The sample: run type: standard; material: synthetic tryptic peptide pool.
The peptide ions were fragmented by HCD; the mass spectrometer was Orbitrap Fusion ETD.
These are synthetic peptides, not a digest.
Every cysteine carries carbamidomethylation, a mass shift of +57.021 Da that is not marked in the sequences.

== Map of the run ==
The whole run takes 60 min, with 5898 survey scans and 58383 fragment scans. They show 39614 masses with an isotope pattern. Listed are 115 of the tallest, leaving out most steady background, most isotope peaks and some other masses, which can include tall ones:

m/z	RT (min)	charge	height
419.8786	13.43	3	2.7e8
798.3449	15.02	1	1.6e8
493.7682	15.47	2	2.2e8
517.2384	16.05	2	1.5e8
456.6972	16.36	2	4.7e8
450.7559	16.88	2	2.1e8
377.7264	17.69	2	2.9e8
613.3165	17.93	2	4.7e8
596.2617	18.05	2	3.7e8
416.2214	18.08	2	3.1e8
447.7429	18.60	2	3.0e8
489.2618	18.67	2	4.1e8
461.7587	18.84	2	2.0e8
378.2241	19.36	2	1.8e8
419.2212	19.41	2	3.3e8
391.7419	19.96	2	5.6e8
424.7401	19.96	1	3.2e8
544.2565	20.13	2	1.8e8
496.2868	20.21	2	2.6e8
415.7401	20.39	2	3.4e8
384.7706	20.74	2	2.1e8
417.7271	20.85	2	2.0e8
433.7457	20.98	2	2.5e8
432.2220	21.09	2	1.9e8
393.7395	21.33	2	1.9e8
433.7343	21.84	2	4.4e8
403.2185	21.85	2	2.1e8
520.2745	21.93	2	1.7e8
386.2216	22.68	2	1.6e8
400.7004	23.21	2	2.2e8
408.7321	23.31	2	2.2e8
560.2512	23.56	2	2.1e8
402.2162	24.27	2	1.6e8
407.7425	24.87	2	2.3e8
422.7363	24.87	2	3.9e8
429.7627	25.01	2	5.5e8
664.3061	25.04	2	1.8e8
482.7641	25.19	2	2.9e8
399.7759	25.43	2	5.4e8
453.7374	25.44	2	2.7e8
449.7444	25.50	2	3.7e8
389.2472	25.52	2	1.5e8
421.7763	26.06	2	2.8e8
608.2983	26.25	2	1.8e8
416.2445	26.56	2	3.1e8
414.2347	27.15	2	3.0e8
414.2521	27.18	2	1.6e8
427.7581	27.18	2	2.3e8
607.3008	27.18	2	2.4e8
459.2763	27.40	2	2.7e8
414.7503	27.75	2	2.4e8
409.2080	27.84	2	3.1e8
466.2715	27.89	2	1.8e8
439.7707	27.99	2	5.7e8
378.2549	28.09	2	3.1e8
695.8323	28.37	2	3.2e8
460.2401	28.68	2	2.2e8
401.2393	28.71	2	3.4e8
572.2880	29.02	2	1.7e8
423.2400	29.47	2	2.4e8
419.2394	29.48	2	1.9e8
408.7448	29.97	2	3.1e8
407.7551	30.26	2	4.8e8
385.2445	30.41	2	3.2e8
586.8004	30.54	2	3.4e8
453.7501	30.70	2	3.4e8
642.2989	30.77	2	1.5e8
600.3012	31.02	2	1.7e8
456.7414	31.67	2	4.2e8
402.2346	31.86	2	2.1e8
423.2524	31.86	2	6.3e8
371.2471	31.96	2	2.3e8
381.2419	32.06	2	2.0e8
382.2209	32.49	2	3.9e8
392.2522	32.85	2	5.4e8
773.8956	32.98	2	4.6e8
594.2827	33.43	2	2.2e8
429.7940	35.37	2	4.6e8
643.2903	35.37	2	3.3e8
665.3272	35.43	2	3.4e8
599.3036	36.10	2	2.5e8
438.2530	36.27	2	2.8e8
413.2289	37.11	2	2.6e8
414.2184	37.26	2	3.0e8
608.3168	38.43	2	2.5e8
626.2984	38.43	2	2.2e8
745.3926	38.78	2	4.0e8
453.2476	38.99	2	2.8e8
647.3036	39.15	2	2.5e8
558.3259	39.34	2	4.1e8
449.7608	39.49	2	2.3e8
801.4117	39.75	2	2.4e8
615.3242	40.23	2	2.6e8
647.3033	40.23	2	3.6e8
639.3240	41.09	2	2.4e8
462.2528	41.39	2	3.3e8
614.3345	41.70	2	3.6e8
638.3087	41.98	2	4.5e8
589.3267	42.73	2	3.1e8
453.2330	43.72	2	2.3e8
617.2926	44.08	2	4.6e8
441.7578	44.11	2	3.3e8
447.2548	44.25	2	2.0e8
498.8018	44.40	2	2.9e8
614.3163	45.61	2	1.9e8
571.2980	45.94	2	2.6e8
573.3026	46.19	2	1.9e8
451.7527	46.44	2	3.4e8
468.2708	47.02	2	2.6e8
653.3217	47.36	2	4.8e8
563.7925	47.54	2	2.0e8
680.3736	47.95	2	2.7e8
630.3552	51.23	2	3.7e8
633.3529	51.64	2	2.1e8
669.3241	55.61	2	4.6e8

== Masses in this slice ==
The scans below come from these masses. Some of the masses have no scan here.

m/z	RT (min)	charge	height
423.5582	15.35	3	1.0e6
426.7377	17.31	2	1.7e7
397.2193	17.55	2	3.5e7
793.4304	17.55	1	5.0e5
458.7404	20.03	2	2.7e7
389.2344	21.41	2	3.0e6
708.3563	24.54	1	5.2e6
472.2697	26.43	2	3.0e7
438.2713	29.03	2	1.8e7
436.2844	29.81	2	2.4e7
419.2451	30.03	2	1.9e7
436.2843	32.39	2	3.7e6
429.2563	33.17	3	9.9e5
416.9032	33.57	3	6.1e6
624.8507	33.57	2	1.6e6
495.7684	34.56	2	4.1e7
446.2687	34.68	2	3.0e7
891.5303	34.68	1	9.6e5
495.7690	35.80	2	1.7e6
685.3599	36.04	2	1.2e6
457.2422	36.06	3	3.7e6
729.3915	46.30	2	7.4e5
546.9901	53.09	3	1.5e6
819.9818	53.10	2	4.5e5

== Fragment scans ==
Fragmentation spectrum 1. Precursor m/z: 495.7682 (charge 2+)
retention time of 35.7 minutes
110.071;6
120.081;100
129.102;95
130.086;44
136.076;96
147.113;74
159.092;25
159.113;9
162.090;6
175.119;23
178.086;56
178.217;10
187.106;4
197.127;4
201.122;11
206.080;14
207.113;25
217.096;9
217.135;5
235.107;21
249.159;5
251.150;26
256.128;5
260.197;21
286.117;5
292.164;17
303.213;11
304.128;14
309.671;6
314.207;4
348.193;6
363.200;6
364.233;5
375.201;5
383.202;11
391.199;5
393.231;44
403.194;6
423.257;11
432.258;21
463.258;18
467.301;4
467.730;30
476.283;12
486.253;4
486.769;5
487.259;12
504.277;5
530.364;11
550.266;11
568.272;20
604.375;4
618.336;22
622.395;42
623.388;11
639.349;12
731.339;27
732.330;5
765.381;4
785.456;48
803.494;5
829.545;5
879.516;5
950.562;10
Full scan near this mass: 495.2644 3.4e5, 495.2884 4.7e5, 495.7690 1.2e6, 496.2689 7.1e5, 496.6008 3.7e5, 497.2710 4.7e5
Peptide matches:
1. [+42.0106]-YYKAYLK: 0.85
2. something unlisted: 0.15
Peak labels:
110.071;6 unassigned
120.081;100 unassigned
129.102;95 y1-H2O
130.086;44 y1-NH3
136.076;96 imm(Y)
147.113;74 y1
159.092;25 unassigned
159.113;9 unassigned
162.090;6 unassigned
175.119;23 unassigned
178.086;56 a1
178.217;10 unassigned
187.106;4 unassigned
197.127;4 unassigned
201.122;11 unassigned
206.080;14 b1
207.113;25 int AY-CO
217.096;9 unassigned
217.135;5 unassigned
235.107;21 int AY
249.159;5 unassigned
251.150;26 unassigned
256.128;5 unassigned
260.197;21 y2
286.117;5 unassigned
292.164;17 int YK
303.213;11 unassigned
304.128;14 unassigned
309.671;6 unassigned
314.207;4 unassigned
348.193;6 int AYL
363.200;6 int YKA
364.233;5 unassigned
375.201;5 unassigned
383.202;11 unassigned
391.199;5 unassigned
393.231;44 y6²⁺
403.194;6 unassigned
423.257;11 y3
432.258;21 unassigned
463.258;18 unassigned
467.301;4 unassigned
467.730;30 unassigned
476.283;12 y4-H2O
486.253;4 unassigned
486.769;5 unassigned
487.259;12 parent-NH3²⁺
504.277;5 unassigned
530.364;11 unassigned
550.266;11 b4-H2O
568.272;20 b4
604.375;4 unassigned
618.336;22 unassigned
622.395;42 y5
623.388;11 unassigned
639.349;12 unassigned
731.339;27 b5
732.330;5 unassigned
765.381;4 unassigned
785.456;48 y6
803.494;5 unassigned
829.545;5 unassigned
879.516;5 unassigned
950.562;10 unassigned

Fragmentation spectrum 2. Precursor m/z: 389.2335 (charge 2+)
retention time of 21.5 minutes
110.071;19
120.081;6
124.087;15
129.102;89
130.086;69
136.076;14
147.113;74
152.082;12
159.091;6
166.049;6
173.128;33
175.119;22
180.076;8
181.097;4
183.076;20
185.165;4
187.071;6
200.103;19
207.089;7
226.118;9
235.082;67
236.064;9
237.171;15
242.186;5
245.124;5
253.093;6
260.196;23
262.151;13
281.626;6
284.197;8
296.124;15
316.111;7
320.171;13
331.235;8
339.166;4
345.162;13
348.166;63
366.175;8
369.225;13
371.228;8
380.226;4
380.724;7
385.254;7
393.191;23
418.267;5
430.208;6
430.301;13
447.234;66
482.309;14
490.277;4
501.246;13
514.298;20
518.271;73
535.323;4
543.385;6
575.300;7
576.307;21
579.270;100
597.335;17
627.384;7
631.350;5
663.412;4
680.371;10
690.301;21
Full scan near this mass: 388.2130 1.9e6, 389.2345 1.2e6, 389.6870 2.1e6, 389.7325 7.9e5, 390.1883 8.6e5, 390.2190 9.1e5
Peptide matches:
1. D[-18.0106]HLVAIK: 0.90
Peak labels:
110.071;19 imm(H)
120.081;6 unassigned
124.087;15 unassigned
129.102;89 y1-H2O
130.086;69 y1-NH3
136.076;14 unassigned
147.113;74 y1
152.082;12 unassigned
159.091;6 unassigned
166.049;6 unassigned
173.128;33 unassigned
175.119;22 unassigned
180.076;8 unassigned
181.097;4 unassigned
183.076;20 unassigned
185.165;4 unassigned
187.071;6 unassigned
200.103;19 unassigned
207.089;7 a2
226.118;9 unassigned
235.082;67 b2
236.064;9 unassigned
237.171;15 unassigned
242.186;5 y2-H2O
245.124;5 unassigned
253.093;6 unassigned
260.196;23 y2
262.151;13 unassigned
281.626;6 unassigned
284.197;8 int LVA
296.124;15 unassigned
316.111;7 unassigned
320.171;13 a3
331.235;8 y3
339.166;4 unassigned
345.162;13 unassigned
348.166;63 b3
366.175;8 unassigned
369.225;13 unassigned
371.228;8 unassigned
380.226;4 parent-H2O²⁺
380.724;7 parent-NH3²⁺
385.254;7 unassigned
393.191;23 unassigned
418.267;5 unassigned
430.208;6 unassigned
430.301;13 y4
447.234;66 b4
482.309;14 unassigned
490.277;4 a5
501.246;13 unassigned
514.298;20 unassigned
518.271;73 b5
535.323;4 unassigned
543.385;6 y5
575.300;7 unassigned
576.307;21 unassigned
579.270;100 unassigned
597.335;17 unassigned
627.384;7 unassigned
631.350;5 b6
663.412;4 y6-NH3
680.371;10 unassigned
690.301;21 unassigned

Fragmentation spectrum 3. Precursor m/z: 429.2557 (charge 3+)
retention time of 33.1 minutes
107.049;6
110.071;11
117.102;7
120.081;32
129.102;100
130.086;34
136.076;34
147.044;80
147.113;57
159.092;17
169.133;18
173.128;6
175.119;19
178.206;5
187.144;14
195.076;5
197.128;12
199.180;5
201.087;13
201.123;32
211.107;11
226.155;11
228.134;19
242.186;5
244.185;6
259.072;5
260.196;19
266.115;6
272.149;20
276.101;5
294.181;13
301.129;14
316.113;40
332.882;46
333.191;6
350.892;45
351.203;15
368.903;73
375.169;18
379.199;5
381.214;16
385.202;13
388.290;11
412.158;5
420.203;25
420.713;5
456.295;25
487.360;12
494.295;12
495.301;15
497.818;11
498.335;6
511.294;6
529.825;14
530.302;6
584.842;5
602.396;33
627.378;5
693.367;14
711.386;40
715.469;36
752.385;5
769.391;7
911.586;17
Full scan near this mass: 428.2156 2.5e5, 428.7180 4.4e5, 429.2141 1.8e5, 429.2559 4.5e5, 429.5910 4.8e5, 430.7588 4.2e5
Peptide matches:
1. VQM[+15.9949]PVLDVKLK: 0.99
Peak labels:
107.049;6 unassigned
110.071;11 unassigned
117.102;7 unassigned
120.081;32 unassigned
129.102;100 y1-H2O
130.086;34 y1-NH3
136.076;34 unassigned
147.044;80 unassigned
147.113;57 y1
159.092;17 unassigned
169.133;18 unassigned
173.128;6 unassigned
175.119;19 unassigned
178.206;5 unassigned
187.144;14 unassigned
195.076;5 unassigned
197.128;12 unassigned
199.180;5 unassigned
201.087;13 unassigned
201.123;32 unassigned
211.107;11 b2-NH3
226.155;11 unassigned
228.134;19 b2
242.186;5 y2-H2O
244.185;6 y4²⁺
259.072;5 unassigned
260.196;19 y2
266.115;6 unassigned
272.149;20 unassigned
276.101;5 unassigned
294.181;13 unassigned
301.129;14 unassigned
316.113;40 unassigned
332.882;46 unassigned
333.191;6 unassigned
350.892;45 unassigned
351.203;15 unassigned
368.903;73 unassigned
375.169;18 b3
379.199;5 unassigned
381.214;16 unassigned
385.202;13 unassigned
388.290;11 y3
412.158;5 unassigned
420.203;25 unassigned
420.713;5 unassigned
456.295;25 y8²⁺
487.360;12 y4
494.295;12 unassigned
495.301;15 unassigned
497.818;11 unassigned
498.335;6 unassigned
511.294;6 unassigned
529.825;14 unassigned
530.302;6 unassigned
584.842;5 y10-H2O²⁺
602.396;33 unassigned
627.378;5 unassigned
693.367;14 unassigned
711.386;40 unassigned
715.469;36 y6
752.385;5 unassigned
769.391;7 unassigned
911.586;17 y8

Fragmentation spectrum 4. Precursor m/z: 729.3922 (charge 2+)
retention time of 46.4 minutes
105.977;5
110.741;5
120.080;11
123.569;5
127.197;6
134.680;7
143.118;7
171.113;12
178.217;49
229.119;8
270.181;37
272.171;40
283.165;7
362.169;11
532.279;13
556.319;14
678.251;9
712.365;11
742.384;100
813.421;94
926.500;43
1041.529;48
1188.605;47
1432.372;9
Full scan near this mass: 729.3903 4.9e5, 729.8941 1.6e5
Peptide matches:
1. GLVFDIAGEGNLPR: 0.99
Peak labels:
105.977;5 unassigned
110.741;5 unassigned
120.080;11 imm(F)
123.569;5 unassigned
127.197;6 unassigned
134.680;7 unassigned
143.118;7 a2
171.113;12 b2
178.217;49 unassigned
229.119;8 int DI
270.181;37 b3
272.171;40 y2
283.165;7 unassigned
362.169;11 int VFD
532.279;13 b5
556.319;14 y5
678.251;9 unassigned
712.365;11 unassigned
742.384;100 y7
813.421;94 y8
926.500;43 y9
1041.529;48 y10
1188.605;47 y11
1432.372;9 unassigned

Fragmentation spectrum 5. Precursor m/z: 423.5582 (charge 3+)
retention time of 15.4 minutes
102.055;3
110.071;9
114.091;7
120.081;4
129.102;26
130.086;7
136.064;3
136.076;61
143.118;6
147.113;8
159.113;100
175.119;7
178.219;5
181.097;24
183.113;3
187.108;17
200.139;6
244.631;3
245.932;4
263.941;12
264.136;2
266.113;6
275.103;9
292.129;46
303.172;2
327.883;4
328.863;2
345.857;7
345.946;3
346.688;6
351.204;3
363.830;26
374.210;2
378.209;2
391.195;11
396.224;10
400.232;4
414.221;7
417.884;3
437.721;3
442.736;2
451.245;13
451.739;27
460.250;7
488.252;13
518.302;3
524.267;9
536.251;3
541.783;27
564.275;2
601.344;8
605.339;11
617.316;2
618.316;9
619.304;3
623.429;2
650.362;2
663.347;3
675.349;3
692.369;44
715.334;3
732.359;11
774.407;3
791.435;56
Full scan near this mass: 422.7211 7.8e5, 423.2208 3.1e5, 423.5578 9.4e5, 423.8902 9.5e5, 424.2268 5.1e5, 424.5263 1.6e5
Peptide matches: no confident match

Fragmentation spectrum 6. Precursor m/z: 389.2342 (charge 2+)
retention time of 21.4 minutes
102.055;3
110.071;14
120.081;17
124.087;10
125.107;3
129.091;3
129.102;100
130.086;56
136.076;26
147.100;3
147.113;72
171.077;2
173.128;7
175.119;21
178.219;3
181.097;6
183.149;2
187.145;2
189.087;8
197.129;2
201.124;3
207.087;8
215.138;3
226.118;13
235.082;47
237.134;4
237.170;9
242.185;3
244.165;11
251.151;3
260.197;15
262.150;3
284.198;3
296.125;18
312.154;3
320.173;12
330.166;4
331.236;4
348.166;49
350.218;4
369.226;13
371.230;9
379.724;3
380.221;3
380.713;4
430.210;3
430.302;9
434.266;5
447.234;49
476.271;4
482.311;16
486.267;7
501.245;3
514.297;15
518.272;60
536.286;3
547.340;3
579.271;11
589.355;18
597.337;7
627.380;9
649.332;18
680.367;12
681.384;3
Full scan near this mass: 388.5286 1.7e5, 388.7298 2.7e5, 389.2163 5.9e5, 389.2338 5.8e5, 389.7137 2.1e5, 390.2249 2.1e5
The same precursor as scan 2 and at about the same time. Shared peaks include scan 2's b2, b3, b4, b5, y1, y2, y3 and y4.
Peptide matches:
1. D[-18.0106]HLVAIK: 0.90
Peak labels:
102.055;3 unassigned
110.071;14 imm(H)
120.081;17 unassigned
124.087;10 unassigned
125.107;3 unassigned
129.091;3 unassigned
129.102;100 y1-H2O
130.086;56 y1-NH3
136.076;26 unassigned
147.100;3 unassigned
147.113;72 y1
171.077;2 unassigned
173.128;7 unassigned
175.119;21 unassigned
178.219;3 unassigned
181.097;6 unassigned
183.149;2 unassigned
187.145;2 unassigned
189.087;8 unassigned
197.129;2 unassigned
201.124;3 unassigned
207.087;8 a2
215.138;3 unassigned
226.118;13 unassigned
235.082;47 b2
237.134;4 unassigned
237.170;9 unassigned
242.185;3 y2-H2O
244.165;11 unassigned
251.151;3 int HL
260.197;15 y2
262.150;3 unassigned
284.198;3 int LVA
296.125;18 unassigned
312.154;3 unassigned
320.173;12 a3
330.166;4 unassigned
331.236;4 y3
348.166;49 b3
350.218;4 int HLV
369.226;13 unassigned
371.230;9 unassigned
379.724;3 unassigned
380.221;3 unassigned
380.713;4 unassigned
430.210;3 unassigned
430.302;9 y4
434.266;5 unassigned
447.234;49 b4
476.271;4 unassigned
482.311;16 unassigned
486.267;7 unassigned
501.245;3 unassigned
514.297;15 unassigned
518.272;60 b5
536.286;3 unassigned
547.340;3 unassigned
579.271;11 unassigned
589.355;18 unassigned
597.337;7 unassigned
627.380;9 unassigned
649.332;18 unassigned
680.367;12 unassigned
681.384;3 unassigned

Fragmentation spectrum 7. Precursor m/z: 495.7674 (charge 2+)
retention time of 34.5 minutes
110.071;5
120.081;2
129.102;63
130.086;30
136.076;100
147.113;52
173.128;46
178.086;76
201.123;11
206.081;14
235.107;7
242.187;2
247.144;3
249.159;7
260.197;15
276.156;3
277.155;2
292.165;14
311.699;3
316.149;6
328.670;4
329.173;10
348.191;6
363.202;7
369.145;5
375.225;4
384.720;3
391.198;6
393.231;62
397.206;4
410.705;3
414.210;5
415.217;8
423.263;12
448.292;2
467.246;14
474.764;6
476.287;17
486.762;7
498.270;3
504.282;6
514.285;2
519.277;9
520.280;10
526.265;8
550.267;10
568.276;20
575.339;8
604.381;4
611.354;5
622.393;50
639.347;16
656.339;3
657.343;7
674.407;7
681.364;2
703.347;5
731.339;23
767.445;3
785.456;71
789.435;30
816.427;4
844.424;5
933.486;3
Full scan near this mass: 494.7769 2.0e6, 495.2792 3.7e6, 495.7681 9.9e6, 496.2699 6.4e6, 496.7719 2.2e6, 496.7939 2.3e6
The same precursor as scan 1. Shared peaks include scan 1's b4, b5, y1, y2, y3, y5, y6 and y6²⁺.
Peptide matches:
1. [+42.0106]-YYKAYLK: 0.85
2. something unlisted: 0.15
Peak labels:
110.071;5 unassigned
120.081;2 unassigned
129.102;63 y1-H2O
130.086;30 y1-NH3
136.076;100 imm(Y)
147.113;52 y1
173.128;46 unassigned
178.086;76 a1
201.123;11 unassigned
206.081;14 b1
235.107;7 int AY
242.187;2 y2-H2O
247.144;3 unassigned
249.159;7 int YL-CO
260.197;15 y2
276.156;3 unassigned
277.155;2 int YL
292.165;14 int YK
311.699;3 y5²⁺
316.149;6 unassigned
328.670;4 unassigned
329.173;10 unassigned
348.191;6 int AYL
363.202;7 int YKA
369.145;5 b2
375.225;4 unassigned
384.720;3 y6-NH3²⁺
391.198;6 unassigned
393.231;62 y6²⁺
397.206;4 unassigned
410.705;3 unassigned
414.210;5 unassigned
415.217;8 unassigned
423.263;12 y3
448.292;2 unassigned
467.246;14 unassigned
474.764;6 unassigned
476.287;17 y4-H2O
486.762;7 parent-H2O²⁺
498.270;3 unassigned
504.282;6 unassigned
514.285;2 unassigned
519.277;9 unassigned
520.280;10 unassigned
526.265;8 int YKAY
550.267;10 b4-H2O
568.276;20 b4
575.339;8 unassigned
604.381;4 unassigned
611.354;5 unassigned
622.393;50 y5
639.347;16 unassigned
656.339;3 unassigned
657.343;7 unassigned
674.407;7 unassigned
681.364;2 unassigned
703.347;5 a5
731.339;23 b5
767.445;3 unassigned
785.456;71 y6
789.435;30 unassigned
816.427;4 a6
844.424;5 b6
933.486;3 unassigned

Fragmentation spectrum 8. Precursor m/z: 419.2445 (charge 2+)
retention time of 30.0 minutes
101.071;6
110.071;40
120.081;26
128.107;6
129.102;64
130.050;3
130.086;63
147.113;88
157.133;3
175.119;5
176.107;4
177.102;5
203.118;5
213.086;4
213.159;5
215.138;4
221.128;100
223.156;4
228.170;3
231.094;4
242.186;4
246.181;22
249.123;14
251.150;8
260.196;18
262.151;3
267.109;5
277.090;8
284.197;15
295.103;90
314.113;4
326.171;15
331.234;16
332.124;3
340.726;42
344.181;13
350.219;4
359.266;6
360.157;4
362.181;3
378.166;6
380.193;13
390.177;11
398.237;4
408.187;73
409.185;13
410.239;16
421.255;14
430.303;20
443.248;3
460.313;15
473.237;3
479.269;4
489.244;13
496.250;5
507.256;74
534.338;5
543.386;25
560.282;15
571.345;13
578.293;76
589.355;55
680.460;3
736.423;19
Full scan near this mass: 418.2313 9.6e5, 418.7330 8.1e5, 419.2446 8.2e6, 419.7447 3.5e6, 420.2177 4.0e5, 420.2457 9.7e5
Compared with scan 6, the neutral mass is about 60.02 Da heavier. Shared peaks include scan 6's y1, y2, y3 and y4. Moved by the same mass: that scan's b2 to 295.10, b3 to 408.19, b4 to 507.26, b5 to 578.29.
Peptide matches:
1. [+42.0106]-DHLVAIK: 0.85
2. something unlisted: 0.15
Peak labels:
101.071;6 unassigned
110.071;40 imm(H)
120.081;26 unassigned
128.107;6 unassigned
129.102;64 y1-H2O
130.050;3 a1
130.086;63 y1-NH3
147.113;88 y1
157.133;3 unassigned
175.119;5 unassigned
176.107;4 unassigned
177.102;5 unassigned
203.118;5 unassigned
213.086;4 unassigned
213.159;5 int LV
215.138;4 unassigned
221.128;100 unassigned
223.156;4 int HL-CO
228.170;3 unassigned
231.094;4 unassigned
242.186;4 y2-H2O
246.181;22 unassigned
249.123;14 unassigned
251.150;8 int HL
260.196;18 y2
262.151;3 unassigned
267.109;5 a2
277.090;8 b2-H2O
284.197;15 int LVA
295.103;90 b2
314.113;4 unassigned
326.171;15 unassigned
331.234;16 y3
332.124;3 unassigned
340.726;42 y6²⁺
344.181;13 unassigned
350.219;4 int HLV
359.266;6 unassigned
360.157;4 unassigned
362.181;3 unassigned
378.166;6 unassigned
380.193;13 a3
390.177;11 b3-H2O
398.237;4 unassigned
408.187;73 b3
409.185;13 unassigned
410.239;16 parent-H2O²⁺
421.255;14 int HLVA
430.303;20 y4
443.248;3 unassigned
460.313;15 unassigned
473.237;3 unassigned
479.269;4 unassigned
489.244;13 b4-H2O
496.250;5 unassigned
507.256;74 b4
534.338;5 unassigned
543.386;25 y5
560.282;15 b5-H2O
571.345;13 unassigned
578.293;76 b5
589.355;55 unassigned
680.460;3 unassigned
736.423;19 unassigned

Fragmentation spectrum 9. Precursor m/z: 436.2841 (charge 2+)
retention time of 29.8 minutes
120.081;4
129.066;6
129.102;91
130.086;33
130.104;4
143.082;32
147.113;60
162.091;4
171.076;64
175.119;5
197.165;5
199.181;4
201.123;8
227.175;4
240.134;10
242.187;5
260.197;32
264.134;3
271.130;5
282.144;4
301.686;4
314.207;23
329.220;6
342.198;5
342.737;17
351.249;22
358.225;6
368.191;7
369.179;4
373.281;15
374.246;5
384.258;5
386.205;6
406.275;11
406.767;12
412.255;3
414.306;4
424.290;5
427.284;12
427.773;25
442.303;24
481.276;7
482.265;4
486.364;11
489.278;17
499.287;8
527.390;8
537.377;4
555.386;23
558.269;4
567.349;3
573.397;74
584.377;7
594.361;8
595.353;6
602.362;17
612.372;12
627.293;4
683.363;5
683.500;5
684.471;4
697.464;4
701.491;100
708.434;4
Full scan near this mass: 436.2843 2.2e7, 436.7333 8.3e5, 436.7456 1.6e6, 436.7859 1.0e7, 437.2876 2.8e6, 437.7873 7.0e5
Peptide matches:
1. [+42.0106]-QKSLLLK: 0.85
2. something unlisted: 0.15
Peak labels:
120.081;4 unassigned
129.066;6 unassigned
129.102;91 y1-H2O
130.086;33 y1-NH3
130.104;4 y1-H2O M+1
143.082;32 a1
147.113;60 y1
162.091;4 unassigned
171.076;64 b1
175.119;5 unassigned
197.165;5 unassigned
199.181;4 int LL-CO
201.123;8 int SL
227.175;4 int LL
240.134;10 unassigned
242.187;5 y2-H2O
260.197;32 y2
264.134;3 unassigned
271.130;5 unassigned
282.144;4 b2-NH3
301.686;4 unassigned
314.207;23 int SLL
329.220;6 int KSL
342.198;5 unassigned
342.737;17 y6-NH3²⁺
351.249;22 y6²⁺
358.225;6 unassigned
368.191;7 b3-H2O
369.179;4 b3-NH3
373.281;15 y3
374.246;5 unassigned
384.258;5 unassigned
386.205;6 b3
406.275;11 unassigned
406.767;12 unassigned
412.255;3 unassigned
414.306;4 unassigned
424.290;5 unassigned
427.284;12 unassigned
427.773;25 parent-NH3²⁺
442.303;24 int KSLL
481.276;7 b4-H2O
482.265;4 b4-NH3
486.364;11 y4
489.278;17 unassigned
499.287;8 b4
527.390;8 unassigned
537.377;4 unassigned
555.386;23 y5-H2O
558.269;4 unassigned
567.349;3 unassigned
573.397;74 y5
584.377;7 a5
594.361;8 b5-H2O
595.353;6 unassigned
602.362;17 unassigned
612.372;12 b5
627.293;4 unassigned
683.363;5 unassigned
683.500;5 unassigned
684.471;4 y6-NH3
697.464;4 unassigned
701.491;100 y6
708.434;4 b6-NH3

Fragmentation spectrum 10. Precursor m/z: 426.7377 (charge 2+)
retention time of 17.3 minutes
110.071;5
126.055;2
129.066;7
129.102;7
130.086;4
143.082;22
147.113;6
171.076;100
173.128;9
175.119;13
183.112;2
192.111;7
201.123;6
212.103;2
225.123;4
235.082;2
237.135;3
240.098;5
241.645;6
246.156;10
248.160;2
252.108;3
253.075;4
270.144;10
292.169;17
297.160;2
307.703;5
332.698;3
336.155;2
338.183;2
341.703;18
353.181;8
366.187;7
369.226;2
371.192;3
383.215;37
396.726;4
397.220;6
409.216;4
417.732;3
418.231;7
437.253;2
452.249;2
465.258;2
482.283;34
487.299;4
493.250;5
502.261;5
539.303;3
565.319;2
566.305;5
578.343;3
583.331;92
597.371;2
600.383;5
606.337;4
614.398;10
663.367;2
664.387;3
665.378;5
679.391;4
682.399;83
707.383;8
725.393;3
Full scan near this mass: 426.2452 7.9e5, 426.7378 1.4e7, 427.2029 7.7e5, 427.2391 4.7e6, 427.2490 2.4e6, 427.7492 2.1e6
Peptide matches:
1. [+42.0106]-QVTVHAR: 0.90
Peak labels:
110.071;5 imm(H)
126.055;2 unassigned
129.066;7 unassigned
129.102;7 unassigned
130.086;4 unassigned
143.082;22 a1
147.113;6 unassigned
171.076;100 b1
173.128;9 int VT-CO
175.119;13 y1
183.112;2 int VT-H2O
192.111;7 unassigned
201.123;6 int VT
212.103;2 unassigned
225.123;4 unassigned
235.082;2 unassigned
237.135;3 int VH
240.098;5 unassigned
241.645;6 y4²⁺
246.156;10 y2
248.160;2 unassigned
252.108;3 unassigned
253.075;4 unassigned
270.144;10 b2
292.169;17 y5²⁺
297.160;2 unassigned
307.703;5 unassigned
332.698;3 y6-H2O²⁺
336.155;2 unassigned
338.183;2 int TVH
341.703;18 y6²⁺
353.181;8 b3-H2O
366.187;7 y3-NH3
369.226;2 unassigned
371.192;3 b3
383.215;37 y3
396.726;4 unassigned
397.220;6 unassigned
409.216;4 int TVHA
417.732;3 parent-H2O²⁺
418.231;7 unassigned
437.253;2 int VTVH
452.249;2 b4-H2O
465.258;2 y4-NH3
482.283;34 y4
487.299;4 unassigned
493.250;5 unassigned
502.261;5 unassigned
539.303;3 unassigned
565.319;2 y5-H2O
566.305;5 y5-NH3
578.343;3 unassigned
583.331;92 y5
597.371;2 unassigned
600.383;5 unassigned
606.337;4 unassigned
614.398;10 unassigned
663.367;2 unassigned
664.387;3 y6-H2O
665.378;5 y6-NH3
679.391;4 unassigned
682.399;83 y6
707.383;8 unassigned
725.393;3 unassigned

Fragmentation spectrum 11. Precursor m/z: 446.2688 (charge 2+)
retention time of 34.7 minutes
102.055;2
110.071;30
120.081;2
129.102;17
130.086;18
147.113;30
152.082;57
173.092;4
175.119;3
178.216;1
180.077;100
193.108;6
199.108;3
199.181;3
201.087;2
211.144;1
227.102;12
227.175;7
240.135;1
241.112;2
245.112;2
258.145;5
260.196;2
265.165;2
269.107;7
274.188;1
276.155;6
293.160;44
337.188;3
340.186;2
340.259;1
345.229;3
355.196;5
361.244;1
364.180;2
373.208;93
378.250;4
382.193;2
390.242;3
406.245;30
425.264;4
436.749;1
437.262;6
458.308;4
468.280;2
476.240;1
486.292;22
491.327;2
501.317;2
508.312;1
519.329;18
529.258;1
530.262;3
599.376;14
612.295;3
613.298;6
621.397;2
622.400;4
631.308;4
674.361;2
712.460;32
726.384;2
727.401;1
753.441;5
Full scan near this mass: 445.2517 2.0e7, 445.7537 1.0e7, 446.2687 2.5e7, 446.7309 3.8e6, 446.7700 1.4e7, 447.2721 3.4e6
Peptide matches:
1. [+42.0106]-HLILPEK: 0.90
Peak labels:
102.055;2 imm(E)
110.071;30 imm(H)
120.081;2 unassigned
129.102;17 y1-H2O
130.086;18 y1-NH3
147.113;30 y1
152.082;57 a1
173.092;4 unassigned
175.119;3 unassigned
178.216;1 unassigned
180.077;100 b1
193.108;6 unassigned
199.108;3 int PE-CO
199.181;3 int LI-CO
201.087;2 unassigned
211.144;1 int LP
227.102;12 int PE
227.175;7 int LI
240.135;1 unassigned
241.112;2 unassigned
245.112;2 unassigned
258.145;5 y2-H2O
260.196;2 unassigned
265.165;2 a2
269.107;7 unassigned
274.188;1 unassigned
276.155;6 y2
293.160;44 b2
337.188;3 unassigned
340.186;2 int LPE
340.259;1 int LIL
345.229;3 unassigned
355.196;5 y3-H2O
361.244;1 unassigned
364.180;2 unassigned
373.208;93 y3
378.250;4 a3
382.193;2 unassigned
390.242;3 unassigned
406.245;30 b3
425.264;4 unassigned
436.749;1 unassigned
437.262;6 parent-H2O²⁺
458.308;4 unassigned
468.280;2 y4-H2O
476.240;1 unassigned
486.292;22 y4
491.327;2 unassigned
501.317;2 b4-H2O
508.312;1 unassigned
519.329;18 b4
529.258;1 unassigned
530.262;3 unassigned
599.376;14 y5
612.295;3 unassigned
613.298;6 unassigned
621.397;2 unassigned
622.400;4 unassigned
631.308;4 unassigned
674.361;2 unassigned
712.460;32 y6
726.384;2 unassigned
727.401;1 unassigned
753.441;5 unassigned

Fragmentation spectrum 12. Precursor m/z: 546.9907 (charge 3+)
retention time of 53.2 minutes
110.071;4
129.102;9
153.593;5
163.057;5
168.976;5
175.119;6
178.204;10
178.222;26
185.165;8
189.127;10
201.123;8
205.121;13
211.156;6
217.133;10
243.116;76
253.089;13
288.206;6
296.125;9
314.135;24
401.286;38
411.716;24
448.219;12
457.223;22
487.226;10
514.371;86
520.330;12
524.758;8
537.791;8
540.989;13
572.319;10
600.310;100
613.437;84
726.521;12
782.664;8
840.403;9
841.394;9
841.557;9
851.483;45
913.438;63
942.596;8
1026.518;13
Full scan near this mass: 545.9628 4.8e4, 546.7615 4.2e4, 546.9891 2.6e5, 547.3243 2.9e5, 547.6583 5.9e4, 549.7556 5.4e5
Peptide matches:
1. NRDTLPTDIVLLLR: 0.99
Peak labels:
110.071;4 unassigned
129.102;9 unassigned
153.593;5 unassigned
163.057;5 unassigned
168.976;5 unassigned
175.119;6 y1
178.204;10 unassigned
178.222;26 unassigned
185.165;8 unassigned
189.127;10 unassigned
201.123;8 unassigned
205.121;13 unassigned
211.156;6 unassigned
217.133;10 unassigned
243.116;76 unassigned
253.089;13 unassigned
288.206;6 y2
296.125;9 int PTD-H2O
314.135;24 int PTD
401.286;38 y3
411.716;24 unassigned
448.219;12 b8-H2O²⁺
457.223;22 b8²⁺
487.226;10 b4
514.371;86 y4
520.330;12 y9²⁺
524.758;8 unassigned
537.791;8 unassigned
540.989;13 parent-H2O³⁺
572.319;10 a5
600.310;100 b5
613.437;84 y5
726.521;12 y6
782.664;8 unassigned
840.403;9 unassigned
841.394;9 unassigned
841.557;9 y7
851.483;45 unassigned
913.438;63 b8
942.596;8 y8
1026.518;13 b9

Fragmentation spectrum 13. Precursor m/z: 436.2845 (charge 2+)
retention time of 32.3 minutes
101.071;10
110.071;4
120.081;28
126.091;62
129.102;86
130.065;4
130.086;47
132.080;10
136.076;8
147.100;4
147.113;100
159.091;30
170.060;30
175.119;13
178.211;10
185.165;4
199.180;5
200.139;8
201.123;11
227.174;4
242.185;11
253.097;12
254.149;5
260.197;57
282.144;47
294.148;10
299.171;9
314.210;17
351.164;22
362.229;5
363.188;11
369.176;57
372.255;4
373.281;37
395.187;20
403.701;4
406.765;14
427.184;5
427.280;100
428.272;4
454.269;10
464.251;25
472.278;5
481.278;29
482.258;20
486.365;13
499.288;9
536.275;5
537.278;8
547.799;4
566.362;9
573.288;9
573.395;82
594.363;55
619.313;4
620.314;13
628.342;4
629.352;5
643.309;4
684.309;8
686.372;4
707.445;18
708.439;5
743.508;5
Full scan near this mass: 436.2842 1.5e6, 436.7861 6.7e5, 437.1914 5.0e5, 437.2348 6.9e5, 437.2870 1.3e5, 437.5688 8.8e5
Peptide matches: no reliable match

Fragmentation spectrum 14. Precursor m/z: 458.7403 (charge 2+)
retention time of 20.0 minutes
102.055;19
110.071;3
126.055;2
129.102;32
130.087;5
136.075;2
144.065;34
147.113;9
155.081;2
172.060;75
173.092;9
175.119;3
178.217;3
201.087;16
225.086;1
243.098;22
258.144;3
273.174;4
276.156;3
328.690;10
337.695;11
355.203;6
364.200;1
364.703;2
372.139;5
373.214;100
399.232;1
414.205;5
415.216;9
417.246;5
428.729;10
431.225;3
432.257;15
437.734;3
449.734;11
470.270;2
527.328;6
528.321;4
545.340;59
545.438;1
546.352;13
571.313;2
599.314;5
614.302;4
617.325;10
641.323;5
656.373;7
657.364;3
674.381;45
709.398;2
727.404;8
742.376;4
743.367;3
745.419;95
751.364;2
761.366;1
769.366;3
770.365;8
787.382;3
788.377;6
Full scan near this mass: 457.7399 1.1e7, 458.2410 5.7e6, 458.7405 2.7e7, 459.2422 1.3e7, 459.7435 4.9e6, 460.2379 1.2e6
Peptide matches:
1. [+42.0106]-EAELREK: 0.90
Peak labels:
102.055;19 imm(E)
110.071;3 unassigned
126.055;2 unassigned
129.102;32 y1-H2O
130.087;5 y1-NH3
136.075;2 unassigned
144.065;34 a1
147.113;9 y1
155.081;2 unassigned
172.060;75 b1
173.092;9 int AE-CO
175.119;3 unassigned
178.217;3 unassigned
201.087;16 int AE
225.086;1 b2-H2O
243.098;22 b2
258.144;3 y2-H2O
273.174;4 y4²⁺
276.156;3 y2
328.690;10 y5-H2O²⁺
337.695;11 y5²⁺
355.203;6 unassigned
364.200;1 unassigned
364.703;2 y6-NH3²⁺
372.139;5 b3
373.214;100 y6²⁺
399.232;1 int ELR
414.205;5 unassigned
415.216;9 unassigned
417.246;5 unassigned
428.729;10 unassigned
431.225;3 unassigned
432.257;15 y3
437.734;3 unassigned
449.734;11 parent-H2O²⁺
470.270;2 int AELR
527.328;6 y4-H2O
528.321;4 unassigned
545.340;59 y4
545.438;1 unassigned
546.352;13 unassigned
571.313;2 unassigned
599.314;5 unassigned
614.302;4 unassigned
617.325;10 unassigned
641.323;5 b5
656.373;7 y5-H2O
657.364;3 unassigned
674.381;45 y5
709.398;2 unassigned
727.404;8 y6-H2O
742.376;4 a6
743.367;3 unassigned
745.419;95 y6
751.364;2 unassigned
761.366;1 unassigned
769.366;3 unassigned
770.365;8 b6
787.382;3 unassigned
788.377;6 unassigned

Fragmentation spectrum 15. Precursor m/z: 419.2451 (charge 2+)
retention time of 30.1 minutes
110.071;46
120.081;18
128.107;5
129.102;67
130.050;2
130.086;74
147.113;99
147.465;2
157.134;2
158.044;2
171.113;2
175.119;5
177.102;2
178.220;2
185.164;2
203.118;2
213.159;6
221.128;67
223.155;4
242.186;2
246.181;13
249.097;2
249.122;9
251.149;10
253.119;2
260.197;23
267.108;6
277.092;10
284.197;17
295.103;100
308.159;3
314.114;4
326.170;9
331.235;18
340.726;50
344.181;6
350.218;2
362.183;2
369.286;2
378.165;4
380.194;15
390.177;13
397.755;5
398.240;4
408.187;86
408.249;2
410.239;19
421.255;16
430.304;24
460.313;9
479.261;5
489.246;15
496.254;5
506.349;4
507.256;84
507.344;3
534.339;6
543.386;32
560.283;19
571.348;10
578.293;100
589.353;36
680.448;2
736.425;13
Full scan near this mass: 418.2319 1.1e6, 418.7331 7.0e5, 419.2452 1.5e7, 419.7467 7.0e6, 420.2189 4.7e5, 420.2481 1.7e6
The same precursor as scan 8 and at about the same time. Shared peaks include that scan's b4, b5, y1, y2, y3, y4, y5 and y6²⁺.
Peptide matches:
1. [+42.0106]-DHLVAIK: 0.85
2. something unlisted: 0.15
Peak labels:
110.071;46 imm(H)
120.081;18 unassigned
128.107;5 unassigned
129.102;67 y1-H2O
130.050;2 a1
130.086;74 y1-NH3
147.113;99 y1
147.465;2 unassigned
157.134;2 unassigned
158.044;2 b1
171.113;2 int VA
175.119;5 unassigned
177.102;2 unassigned
178.220;2 unassigned
185.164;2 int LV-CO
203.118;2 unassigned
213.159;6 int LV
221.128;67 unassigned
223.155;4 int HL-CO
242.186;2 y2-H2O
246.181;13 unassigned
249.097;2 unassigned
249.122;9 unassigned
251.149;10 int HL
253.119;2 unassigned
260.197;23 y2
267.108;6 a2
277.092;10 b2-H2O
284.197;17 int LVA
295.103;100 b2
308.159;3 unassigned
314.114;4 unassigned
326.170;9 unassigned
331.235;18 y3
340.726;50 y6²⁺
344.181;6 unassigned
350.218;2 int HLV
362.183;2 unassigned
369.286;2 unassigned
378.165;4 unassigned
380.194;15 a3
390.177;13 b3-H2O
397.755;5 unassigned
398.240;4 unassigned
408.187;86 b3
408.249;2 unassigned
410.239;19 parent-H2O²⁺
421.255;16 int HLVA
430.304;24 y4
460.313;9 unassigned
479.261;5 a4
489.246;15 b4-H2O
496.254;5 unassigned
506.349;4 unassigned
507.256;84 b4
507.344;3 unassigned
534.339;6 unassigned
543.386;32 y5
560.283;19 b5-H2O
571.348;10 unassigned
578.293;100 b5
589.353;36 unassigned
680.448;2 y6
736.425;13 unassigned

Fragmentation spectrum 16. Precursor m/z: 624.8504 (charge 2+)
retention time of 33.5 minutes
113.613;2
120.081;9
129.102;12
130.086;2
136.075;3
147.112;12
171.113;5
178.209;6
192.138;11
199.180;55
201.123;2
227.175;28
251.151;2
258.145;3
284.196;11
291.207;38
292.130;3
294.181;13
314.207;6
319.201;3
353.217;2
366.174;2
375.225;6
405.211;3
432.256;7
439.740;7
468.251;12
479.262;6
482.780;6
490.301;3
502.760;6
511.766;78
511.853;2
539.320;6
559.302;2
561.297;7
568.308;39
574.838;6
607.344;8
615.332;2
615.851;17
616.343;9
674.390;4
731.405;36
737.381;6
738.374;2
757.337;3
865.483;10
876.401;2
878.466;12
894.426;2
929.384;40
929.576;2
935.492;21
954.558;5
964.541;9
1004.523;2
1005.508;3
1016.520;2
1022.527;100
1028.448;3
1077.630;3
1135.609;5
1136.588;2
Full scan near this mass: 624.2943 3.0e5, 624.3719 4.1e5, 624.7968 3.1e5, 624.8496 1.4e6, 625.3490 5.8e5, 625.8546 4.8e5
Peptide matches:
1. LLSGFGLEREK: 0.99
Peak labels:
113.613;2 unassigned
120.081;9 imm(F)
129.102;12 y1-H2O
130.086;2 y1-NH3
136.075;3 unassigned
147.112;12 y1
171.113;5 int GL
178.209;6 unassigned
192.138;11 unassigned
199.180;55 a2
201.123;2 int LS
227.175;28 b2
251.151;2 unassigned
258.145;3 y2-H2O
284.196;11 unassigned
291.207;38 unassigned
292.130;3 int SGF
294.181;13 unassigned
314.207;6 b3
319.201;3 unassigned
353.217;2 b4-H2O
366.174;2 unassigned
375.225;6 unassigned
405.211;3 int LSGF
432.256;7 y3
439.740;7 y7²⁺
468.251;12 y8²⁺
479.262;6 unassigned
482.780;6 unassigned
490.301;3 unassigned
502.760;6 y9-H2O²⁺
511.766;78 y9²⁺
511.853;2 unassigned
539.320;6 unassigned
559.302;2 y10-H2O²⁺
561.297;7 y4
568.308;39 y10²⁺
574.838;6 unassigned
607.344;8 unassigned
615.332;2 unassigned
615.851;17 parent-H2O²⁺
616.343;9 parent-NH3²⁺
674.390;4 unassigned
731.405;36 y6
737.381;6 unassigned
738.374;2 unassigned
757.337;3 unassigned
865.483;10 unassigned
876.401;2 unassigned
878.466;12 y7
894.426;2 unassigned
929.384;40 unassigned
929.576;2 unassigned
935.492;21 y8
954.558;5 unassigned
964.541;9 unassigned
1004.523;2 y9-H2O
1005.508;3 unassigned
1016.520;2 unassigned
1022.527;100 y9
1028.448;3 unassigned
1077.630;3 unassigned
1135.609;5 y10
1136.588;2 unassigned

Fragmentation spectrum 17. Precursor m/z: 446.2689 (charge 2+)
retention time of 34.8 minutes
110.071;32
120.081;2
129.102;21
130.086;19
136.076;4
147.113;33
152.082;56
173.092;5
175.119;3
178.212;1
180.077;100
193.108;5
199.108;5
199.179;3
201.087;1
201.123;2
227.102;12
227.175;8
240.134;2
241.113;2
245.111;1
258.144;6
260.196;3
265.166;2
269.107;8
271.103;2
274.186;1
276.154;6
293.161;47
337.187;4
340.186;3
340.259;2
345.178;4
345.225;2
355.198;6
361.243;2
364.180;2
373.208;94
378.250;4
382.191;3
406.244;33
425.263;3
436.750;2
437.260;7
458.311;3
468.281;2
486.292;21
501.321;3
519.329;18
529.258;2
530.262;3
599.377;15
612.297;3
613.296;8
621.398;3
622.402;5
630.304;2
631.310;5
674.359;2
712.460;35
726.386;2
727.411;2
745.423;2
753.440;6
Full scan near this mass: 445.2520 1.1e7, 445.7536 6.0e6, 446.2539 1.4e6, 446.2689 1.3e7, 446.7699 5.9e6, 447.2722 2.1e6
The same precursor as scan 11 and at about the same time. Shared peaks include scan 11's b3, b4, y1, y2, y3, y4, y5 and y6.
Peptide matches:
1. [+42.0106]-HLILPEK: 0.90
Peak labels:
110.071;32 imm(H)
120.081;2 unassigned
129.102;21 y1-H2O
130.086;19 y1-NH3
136.076;4 unassigned
147.113;33 y1
152.082;56 a1
173.092;5 unassigned
175.119;3 unassigned
178.212;1 unassigned
180.077;100 b1
193.108;5 unassigned
199.108;5 int PE-CO
199.179;3 int LI-CO
201.087;1 unassigned
201.123;2 unassigned
227.102;12 int PE
227.175;8 int LI
240.134;2 unassigned
241.113;2 unassigned
245.111;1 unassigned
258.144;6 y2-H2O
260.196;3 unassigned
265.166;2 a2
269.107;8 unassigned
271.103;2 unassigned
274.186;1 unassigned
276.154;6 y2
293.161;47 b2
337.187;4 unassigned
340.186;3 int LPE
340.259;2 int LIL
345.178;4 unassigned
345.225;2 unassigned
355.198;6 y3-H2O
361.243;2 unassigned
364.180;2 unassigned
373.208;94 y3
378.250;4 a3
382.191;3 unassigned
406.244;33 b3
425.263;3 unassigned
436.750;2 unassigned
437.260;7 parent-H2O²⁺
458.311;3 unassigned
468.281;2 y4-H2O
486.292;21 y4
501.321;3 b4-H2O
519.329;18 b4
529.258;2 unassigned
530.262;3 unassigned
599.377;15 y5
612.297;3 unassigned
613.296;8 unassigned
621.398;3 unassigned
622.402;5 unassigned
630.304;2 unassigned
631.310;5 unassigned
674.359;2 unassigned
712.460;35 y6
726.386;2 unassigned
727.411;2 b6-H2O
745.423;2 b6
753.440;6 unassigned

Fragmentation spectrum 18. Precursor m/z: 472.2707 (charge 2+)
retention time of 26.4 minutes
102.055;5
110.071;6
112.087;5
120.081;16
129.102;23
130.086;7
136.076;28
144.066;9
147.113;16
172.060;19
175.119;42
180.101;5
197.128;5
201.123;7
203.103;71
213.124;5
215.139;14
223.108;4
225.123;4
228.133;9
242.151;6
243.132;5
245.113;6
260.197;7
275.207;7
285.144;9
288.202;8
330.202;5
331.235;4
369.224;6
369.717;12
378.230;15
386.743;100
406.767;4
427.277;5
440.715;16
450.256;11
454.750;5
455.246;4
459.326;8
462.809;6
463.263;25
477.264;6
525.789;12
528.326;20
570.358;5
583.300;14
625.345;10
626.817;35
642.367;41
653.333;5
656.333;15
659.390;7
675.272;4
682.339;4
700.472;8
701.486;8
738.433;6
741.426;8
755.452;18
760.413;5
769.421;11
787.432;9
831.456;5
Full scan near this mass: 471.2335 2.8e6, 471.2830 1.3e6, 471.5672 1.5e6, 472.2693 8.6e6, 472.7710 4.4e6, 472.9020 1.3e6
Peptide matches:
1. [+42.0106]-ELNTRLR: 0.90
Peak labels:
102.055;5 imm(E)
110.071;6 unassigned
112.087;5 imm(R-NH3)
120.081;16 unassigned
129.102;23 unassigned
130.086;7 unassigned
136.076;28 unassigned
144.066;9 a1
147.113;16 unassigned
172.060;19 b1
175.119;42 y1
180.101;5 unassigned
197.128;5 unassigned
201.123;7 unassigned
203.103;71 unassigned
213.124;5 unassigned
215.139;14 unassigned
223.108;4 unassigned
225.123;4 unassigned
228.133;9 int LN
242.151;6 unassigned
243.132;5 unassigned
245.113;6 unassigned
260.197;7 unassigned
275.207;7 unassigned
285.144;9 b2
288.202;8 y2
330.202;5 y5²⁺
331.235;4 unassigned
369.224;6 unassigned
369.717;12 unassigned
378.230;15 y6-NH3²⁺
386.743;100 y6²⁺
406.767;4 unassigned
427.277;5 y3-NH3
440.715;16 unassigned
450.256;11 unassigned
454.750;5 unassigned
455.246;4 unassigned
459.326;8 unassigned
462.809;6 unassigned
463.263;25 parent-H2O²⁺
477.264;6 unassigned
525.789;12 unassigned
528.326;20 y4-NH3
570.358;5 unassigned
583.300;14 unassigned
625.345;10 unassigned
626.817;35 unassigned
642.367;41 y5-NH3
653.333;5 unassigned
656.333;15 b5
659.390;7 y5
675.272;4 unassigned
682.339;4 unassigned
700.472;8 unassigned
701.486;8 unassigned
738.433;6 unassigned
741.426;8 a6
755.452;18 y6-NH3
760.413;5 unassigned
769.421;11 b6
787.432;9 unassigned
831.456;5 unassigned

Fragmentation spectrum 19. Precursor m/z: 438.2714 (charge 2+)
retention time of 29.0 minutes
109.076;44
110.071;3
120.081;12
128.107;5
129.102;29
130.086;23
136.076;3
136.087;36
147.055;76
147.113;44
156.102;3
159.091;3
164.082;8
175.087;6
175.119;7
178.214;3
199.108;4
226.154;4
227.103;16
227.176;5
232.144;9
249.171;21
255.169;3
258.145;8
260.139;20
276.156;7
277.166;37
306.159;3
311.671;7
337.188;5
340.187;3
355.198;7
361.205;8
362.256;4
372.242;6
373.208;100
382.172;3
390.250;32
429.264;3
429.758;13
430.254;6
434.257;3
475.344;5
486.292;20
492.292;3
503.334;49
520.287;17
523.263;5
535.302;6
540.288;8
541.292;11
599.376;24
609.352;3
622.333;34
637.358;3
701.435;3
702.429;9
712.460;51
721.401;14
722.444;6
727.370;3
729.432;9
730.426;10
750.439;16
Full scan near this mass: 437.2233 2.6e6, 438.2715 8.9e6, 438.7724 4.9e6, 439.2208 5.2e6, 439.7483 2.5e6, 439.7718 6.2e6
Against scan 11, this peptide measures about 15.99 Da lighter. Shared peaks include that scan's y1, y2, y3, y4, y5 and y6. Shifted by that mass: scan 11's b1 to 164.08, b2 to 277.17, b3 to 390.25, b4 to 503.33.
Peptide matches:
1. [+26.0157]-HLILPEK: 0.70
2. something unlisted: 0.30
Peak labels:
109.076;44 unassigned
110.071;3 imm(H)
120.081;12 unassigned
128.107;5 unassigned
129.102;29 y1-H2O
130.086;23 y1-NH3
136.076;3 unassigned
136.087;36 a1
147.055;76 unassigned
147.113;44 y1
156.102;3 unassigned
159.091;3 unassigned
164.082;8 b1
175.087;6 unassigned
175.119;7 unassigned
178.214;3 unassigned
199.108;4 int PE-CO
226.154;4 unassigned
227.103;16 int PE
227.176;5 int LI
232.144;9 unassigned
249.171;21 a2
255.169;3 unassigned
258.145;8 y2-H2O
260.139;20 unassigned
276.156;7 y2
277.166;37 b2
306.159;3 unassigned
311.671;7 unassigned
337.188;5 unassigned
340.187;3 int LPE
355.198;7 y3-H2O
361.205;8 unassigned
362.256;4 a3
372.242;6 b3-H2O
373.208;100 y3
382.172;3 unassigned
390.250;32 b3
429.264;3 parent-H2O²⁺
429.758;13 parent-NH3²⁺
430.254;6 unassigned
434.257;3 unassigned
475.344;5 unassigned
486.292;20 y4
492.292;3 unassigned
503.334;49 b4
520.287;17 unassigned
523.263;5 unassigned
535.302;6 unassigned
540.288;8 unassigned
541.292;11 unassigned
599.376;24 y5
609.352;3 unassigned
622.333;34 unassigned
637.358;3 unassigned
701.435;3 a6
702.429;9 unassigned
712.460;51 y6
721.401;14 unassigned
722.444;6 unassigned
727.370;3 unassigned
729.432;9 b6
730.426;10 unassigned
750.439;16 unassigned

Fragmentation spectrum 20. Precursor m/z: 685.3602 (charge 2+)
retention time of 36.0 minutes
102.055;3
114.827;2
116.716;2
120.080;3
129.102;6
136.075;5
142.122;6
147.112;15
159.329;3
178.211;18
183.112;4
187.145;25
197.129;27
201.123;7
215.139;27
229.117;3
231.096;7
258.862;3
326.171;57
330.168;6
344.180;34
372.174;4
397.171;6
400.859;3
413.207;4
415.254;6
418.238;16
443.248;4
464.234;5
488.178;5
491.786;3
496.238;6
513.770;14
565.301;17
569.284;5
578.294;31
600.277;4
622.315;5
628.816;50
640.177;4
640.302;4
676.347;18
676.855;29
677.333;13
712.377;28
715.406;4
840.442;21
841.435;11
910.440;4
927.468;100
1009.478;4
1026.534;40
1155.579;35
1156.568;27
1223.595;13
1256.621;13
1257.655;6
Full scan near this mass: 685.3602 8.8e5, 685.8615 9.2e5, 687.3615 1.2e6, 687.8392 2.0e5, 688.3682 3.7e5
Peptide matches:
1. LTEVSQFFRDK: 0.99
Peak labels:
102.055;3 imm(E)
114.827;2 unassigned
116.716;2 unassigned
120.080;3 imm(F)
129.102;6 y1-H2O
136.075;5 unassigned
142.122;6 unassigned
147.112;15 y1
159.329;3 unassigned
178.211;18 unassigned
183.112;4 unassigned
187.145;25 a2
197.129;27 b2-H2O
201.123;7 int EV-CO
215.139;27 b2
229.117;3 int EV
231.096;7 int TE
258.862;3 unassigned
326.171;57 b3-H2O
330.168;6 int TEV
344.180;34 b3
372.174;4 unassigned
397.171;6 unassigned
400.859;3 unassigned
413.207;4 unassigned
415.254;6 a4
418.238;16 y3
443.248;4 b4
464.234;5 y7²⁺
488.178;5 unassigned
491.786;3 unassigned
496.238;6 unassigned
513.770;14 y8²⁺
565.301;17 y4
569.284;5 y9-H2O²⁺
578.294;31 y9²⁺
600.277;4 unassigned
622.315;5 unassigned
628.816;50 y10²⁺
640.177;4 unassigned
640.302;4 unassigned
676.347;18 parent-H2O²⁺
676.855;29 parent-NH3²⁺
677.333;13 unassigned
712.377;28 y5
715.406;4 unassigned
840.442;21 y6
841.435;11 unassigned
910.440;4 y7-NH3
927.468;100 y7
1009.478;4 unassigned
1026.534;40 y8
1155.579;35 y9
1156.568;27 unassigned
1223.595;13 b10
1256.621;13 y10
1257.655;6 unassigned

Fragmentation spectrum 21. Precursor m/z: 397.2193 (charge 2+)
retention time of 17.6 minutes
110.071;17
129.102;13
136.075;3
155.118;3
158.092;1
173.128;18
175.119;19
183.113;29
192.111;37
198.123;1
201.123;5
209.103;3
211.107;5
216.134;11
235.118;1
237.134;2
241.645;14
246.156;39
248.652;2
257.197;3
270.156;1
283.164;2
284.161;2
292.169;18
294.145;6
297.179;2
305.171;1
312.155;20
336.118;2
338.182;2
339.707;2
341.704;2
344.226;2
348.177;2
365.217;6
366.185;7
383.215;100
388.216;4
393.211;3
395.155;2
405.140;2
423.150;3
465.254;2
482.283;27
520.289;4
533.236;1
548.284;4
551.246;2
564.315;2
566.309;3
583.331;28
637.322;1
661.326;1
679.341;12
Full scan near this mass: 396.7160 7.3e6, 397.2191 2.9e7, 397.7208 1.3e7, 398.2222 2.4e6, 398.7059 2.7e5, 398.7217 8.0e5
Against scan 10, the neutral mass is about 59.04 Da lighter. The peaks in common include that scan's y1, y2, y3, y4, y4²⁺, y5, y5²⁺ and y6²⁺. Shifted by that mass: scan 10's b2 to 211.11, b3 to 312.16.
Peptide matches:
1. [-17.0265]-QVTVHAR: 0.95
Peak labels:
110.071;17 imm(H)
129.102;13 unassigned
136.075;3 unassigned
155.118;3 unassigned
158.092;1 y1-NH3
173.128;18 int VT-CO
175.119;19 y1
183.113;29 a2
192.111;37 unassigned
198.123;1 unassigned
201.123;5 int VT
209.103;3 int HA
211.107;5 b2
216.134;11 unassigned
235.118;1 unassigned
237.134;2 int VH
241.645;14 y4²⁺
246.156;39 y2
248.652;2 unassigned
257.197;3 unassigned
270.156;1 unassigned
283.164;2 y5-H2O²⁺
284.161;2 a3
292.169;18 y5²⁺
294.145;6 b3-H2O
297.179;2 unassigned
305.171;1 unassigned
312.155;20 b3
336.118;2 unassigned
338.182;2 int TVH
339.707;2 unassigned
341.704;2 y6²⁺
344.226;2 unassigned
348.177;2 unassigned
365.217;6 unassigned
366.185;7 y3-NH3
383.215;100 y3
388.216;4 parent-H2O²⁺
393.211;3 b4-H2O
395.155;2 unassigned
405.140;2 unassigned
423.150;3 unassigned
465.254;2 y4-NH3
482.283;27 y4
520.289;4 a5
533.236;1 unassigned
548.284;4 b5
551.246;2 unassigned
564.315;2 unassigned
566.309;3 y5-NH3
583.331;28 y5
637.322;1 unassigned
661.326;1 unassigned
679.341;12 unassigned

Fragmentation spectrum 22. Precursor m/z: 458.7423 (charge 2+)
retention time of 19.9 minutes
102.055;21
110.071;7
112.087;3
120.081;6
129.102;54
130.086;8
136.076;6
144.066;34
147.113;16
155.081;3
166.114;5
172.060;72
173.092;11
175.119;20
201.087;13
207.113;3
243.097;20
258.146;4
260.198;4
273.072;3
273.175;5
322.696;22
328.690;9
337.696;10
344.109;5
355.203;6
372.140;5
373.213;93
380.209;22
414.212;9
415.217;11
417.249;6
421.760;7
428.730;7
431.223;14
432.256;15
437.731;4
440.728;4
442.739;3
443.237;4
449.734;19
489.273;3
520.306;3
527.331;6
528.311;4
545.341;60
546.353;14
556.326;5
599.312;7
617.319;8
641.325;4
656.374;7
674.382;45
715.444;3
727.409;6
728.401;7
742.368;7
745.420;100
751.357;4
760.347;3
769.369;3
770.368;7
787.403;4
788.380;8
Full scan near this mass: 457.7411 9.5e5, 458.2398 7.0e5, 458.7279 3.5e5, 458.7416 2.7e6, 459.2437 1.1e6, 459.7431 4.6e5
Same precursor as scan 14 and at about the same time. The peaks in common include scan 14's y1, y3, y4, y4²⁺, y5, y5²⁺, y6 and y6²⁺.
Peptide matches:
1. [+42.0106]-EAELREK: 0.90
Peak labels:
102.055;21 imm(E)
110.071;7 unassigned
112.087;3 imm(R-NH3)
120.081;6 unassigned
129.102;54 y1-H2O
130.086;8 y1-NH3
136.076;6 unassigned
144.066;34 a1
147.113;16 y1
155.081;3 unassigned
166.114;5 unassigned
172.060;72 b1
173.092;11 int AE-CO
175.119;20 unassigned
201.087;13 int AE
207.113;3 unassigned
243.097;20 b2
258.146;4 y2-H2O
260.198;4 unassigned
273.072;3 unassigned
273.175;5 y4²⁺
322.696;22 unassigned
328.690;9 y5-H2O²⁺
337.696;10 y5²⁺
344.109;5 unassigned
355.203;6 unassigned
372.140;5 b3
373.213;93 y6²⁺
380.209;22 unassigned
414.212;9 unassigned
415.217;11 unassigned
417.249;6 unassigned
421.760;7 unassigned
428.730;7 unassigned
431.223;14 unassigned
432.256;15 y3
437.731;4 unassigned
440.728;4 unassigned
442.739;3 unassigned
443.237;4 unassigned
449.734;19 parent-H2O²⁺
489.273;3 unassigned
520.306;3 unassigned
527.331;6 y4-H2O
528.311;4 y4-NH3
545.341;60 y4
546.353;14 unassigned
556.326;5 unassigned
599.312;7 unassigned
617.319;8 unassigned
641.325;4 b5
656.374;7 y5-H2O
674.382;45 y5
715.444;3 unassigned
727.409;6 y6-H2O
728.401;7 unassigned
742.368;7 a6
745.420;100 y6
751.357;4 unassigned
760.347;3 unassigned
769.369;3 unassigned
770.368;7 b6
787.403;4 unassigned
788.380;8 unassigned

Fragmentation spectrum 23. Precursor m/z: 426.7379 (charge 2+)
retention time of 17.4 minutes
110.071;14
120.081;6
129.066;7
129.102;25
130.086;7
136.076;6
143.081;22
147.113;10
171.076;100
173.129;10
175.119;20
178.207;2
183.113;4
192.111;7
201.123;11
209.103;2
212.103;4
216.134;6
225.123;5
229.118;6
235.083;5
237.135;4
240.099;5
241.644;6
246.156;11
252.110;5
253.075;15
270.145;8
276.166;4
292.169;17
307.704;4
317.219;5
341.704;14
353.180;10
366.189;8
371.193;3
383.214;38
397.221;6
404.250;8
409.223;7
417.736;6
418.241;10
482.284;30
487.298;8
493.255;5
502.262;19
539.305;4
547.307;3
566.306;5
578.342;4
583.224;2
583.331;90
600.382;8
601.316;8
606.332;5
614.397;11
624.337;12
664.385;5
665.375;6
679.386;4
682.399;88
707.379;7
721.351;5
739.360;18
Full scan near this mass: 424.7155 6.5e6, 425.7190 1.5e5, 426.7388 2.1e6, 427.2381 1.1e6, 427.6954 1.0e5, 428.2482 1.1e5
Same precursor as scan 10 and at about the same time. The peaks in common include scan 10's y2, y3, y4, y4²⁺, y5, y5²⁺, y6 and y6²⁺.
Peptide matches:
1. [+42.0106]-QVTVHAR: 0.90
Peak labels:
110.071;14 imm(H)
120.081;6 unassigned
129.066;7 unassigned
129.102;25 unassigned
130.086;7 unassigned
136.076;6 unassigned
143.081;22 a1
147.113;10 unassigned
171.076;100 b1
173.129;10 int VT-CO
175.119;20 y1
178.207;2 unassigned
183.113;4 int VT-H2O
192.111;7 unassigned
201.123;11 int VT
209.103;2 int HA
212.103;4 unassigned
216.134;6 unassigned
225.123;5 unassigned
229.118;6 unassigned
235.083;5 unassigned
237.135;4 int VH
240.099;5 unassigned
241.644;6 y4²⁺
246.156;11 y2
252.110;5 unassigned
253.075;15 unassigned
270.145;8 b2
276.166;4 unassigned
292.169;17 y5²⁺
307.704;4 unassigned
317.219;5 unassigned
341.704;14 y6²⁺
353.180;10 b3-H2O
366.189;8 y3-NH3
371.193;3 b3
383.214;38 y3
397.221;6 unassigned
404.250;8 unassigned
409.223;7 unassigned
417.736;6 parent-H2O²⁺
418.241;10 unassigned
482.284;30 y4
487.298;8 unassigned
493.255;5 unassigned
502.262;19 unassigned
539.305;4 unassigned
547.307;3 unassigned
566.306;5 y5-NH3
578.342;4 unassigned
583.224;2 unassigned
583.331;90 y5
600.382;8 unassigned
601.316;8 unassigned
606.332;5 unassigned
614.397;11 unassigned
624.337;12 unassigned
664.385;5 y6-H2O
665.375;6 y6-NH3
679.386;4 unassigned
682.399;88 y6
707.379;7 unassigned
721.351;5 unassigned
739.360;18 unassigned

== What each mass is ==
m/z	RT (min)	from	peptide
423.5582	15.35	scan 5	no label
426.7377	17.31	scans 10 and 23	[+42.0106]-QVTVHAR
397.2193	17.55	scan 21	[-17.0265]-QVTVHAR
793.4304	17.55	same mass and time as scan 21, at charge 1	[-17.0265]-QVTVHAR
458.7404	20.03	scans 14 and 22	[+42.0106]-EAELREK
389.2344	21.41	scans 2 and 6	D[-18.0106]HLVAIK
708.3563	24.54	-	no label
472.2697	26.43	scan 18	[+42.0106]-ELNTRLR
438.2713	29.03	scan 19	[+26.0157]-HLILPEK (uncertain)
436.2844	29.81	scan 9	[+42.0106]-QKSLLLK
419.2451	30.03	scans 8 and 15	[+42.0106]-DHLVAIK
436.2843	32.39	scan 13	no label
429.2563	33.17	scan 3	VQM[+15.9949]PVLDVKLK
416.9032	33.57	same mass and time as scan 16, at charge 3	LLSGFGLEREK
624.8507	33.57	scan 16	LLSGFGLEREK
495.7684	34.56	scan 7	[+42.0106]-YYKAYLK
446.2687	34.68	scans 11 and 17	[+42.0106]-HLILPEK
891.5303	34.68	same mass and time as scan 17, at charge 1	[+42.0106]-HLILPEK
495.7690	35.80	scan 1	[+42.0106]-YYKAYLK
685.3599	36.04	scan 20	LTEVSQFFRDK
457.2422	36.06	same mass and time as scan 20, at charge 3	LTEVSQFFRDK
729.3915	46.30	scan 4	GLVFDIAGEGNLPR
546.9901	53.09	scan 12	NRDTLPTDIVLLLR
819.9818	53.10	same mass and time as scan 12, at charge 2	NRDTLPTDIVLLLR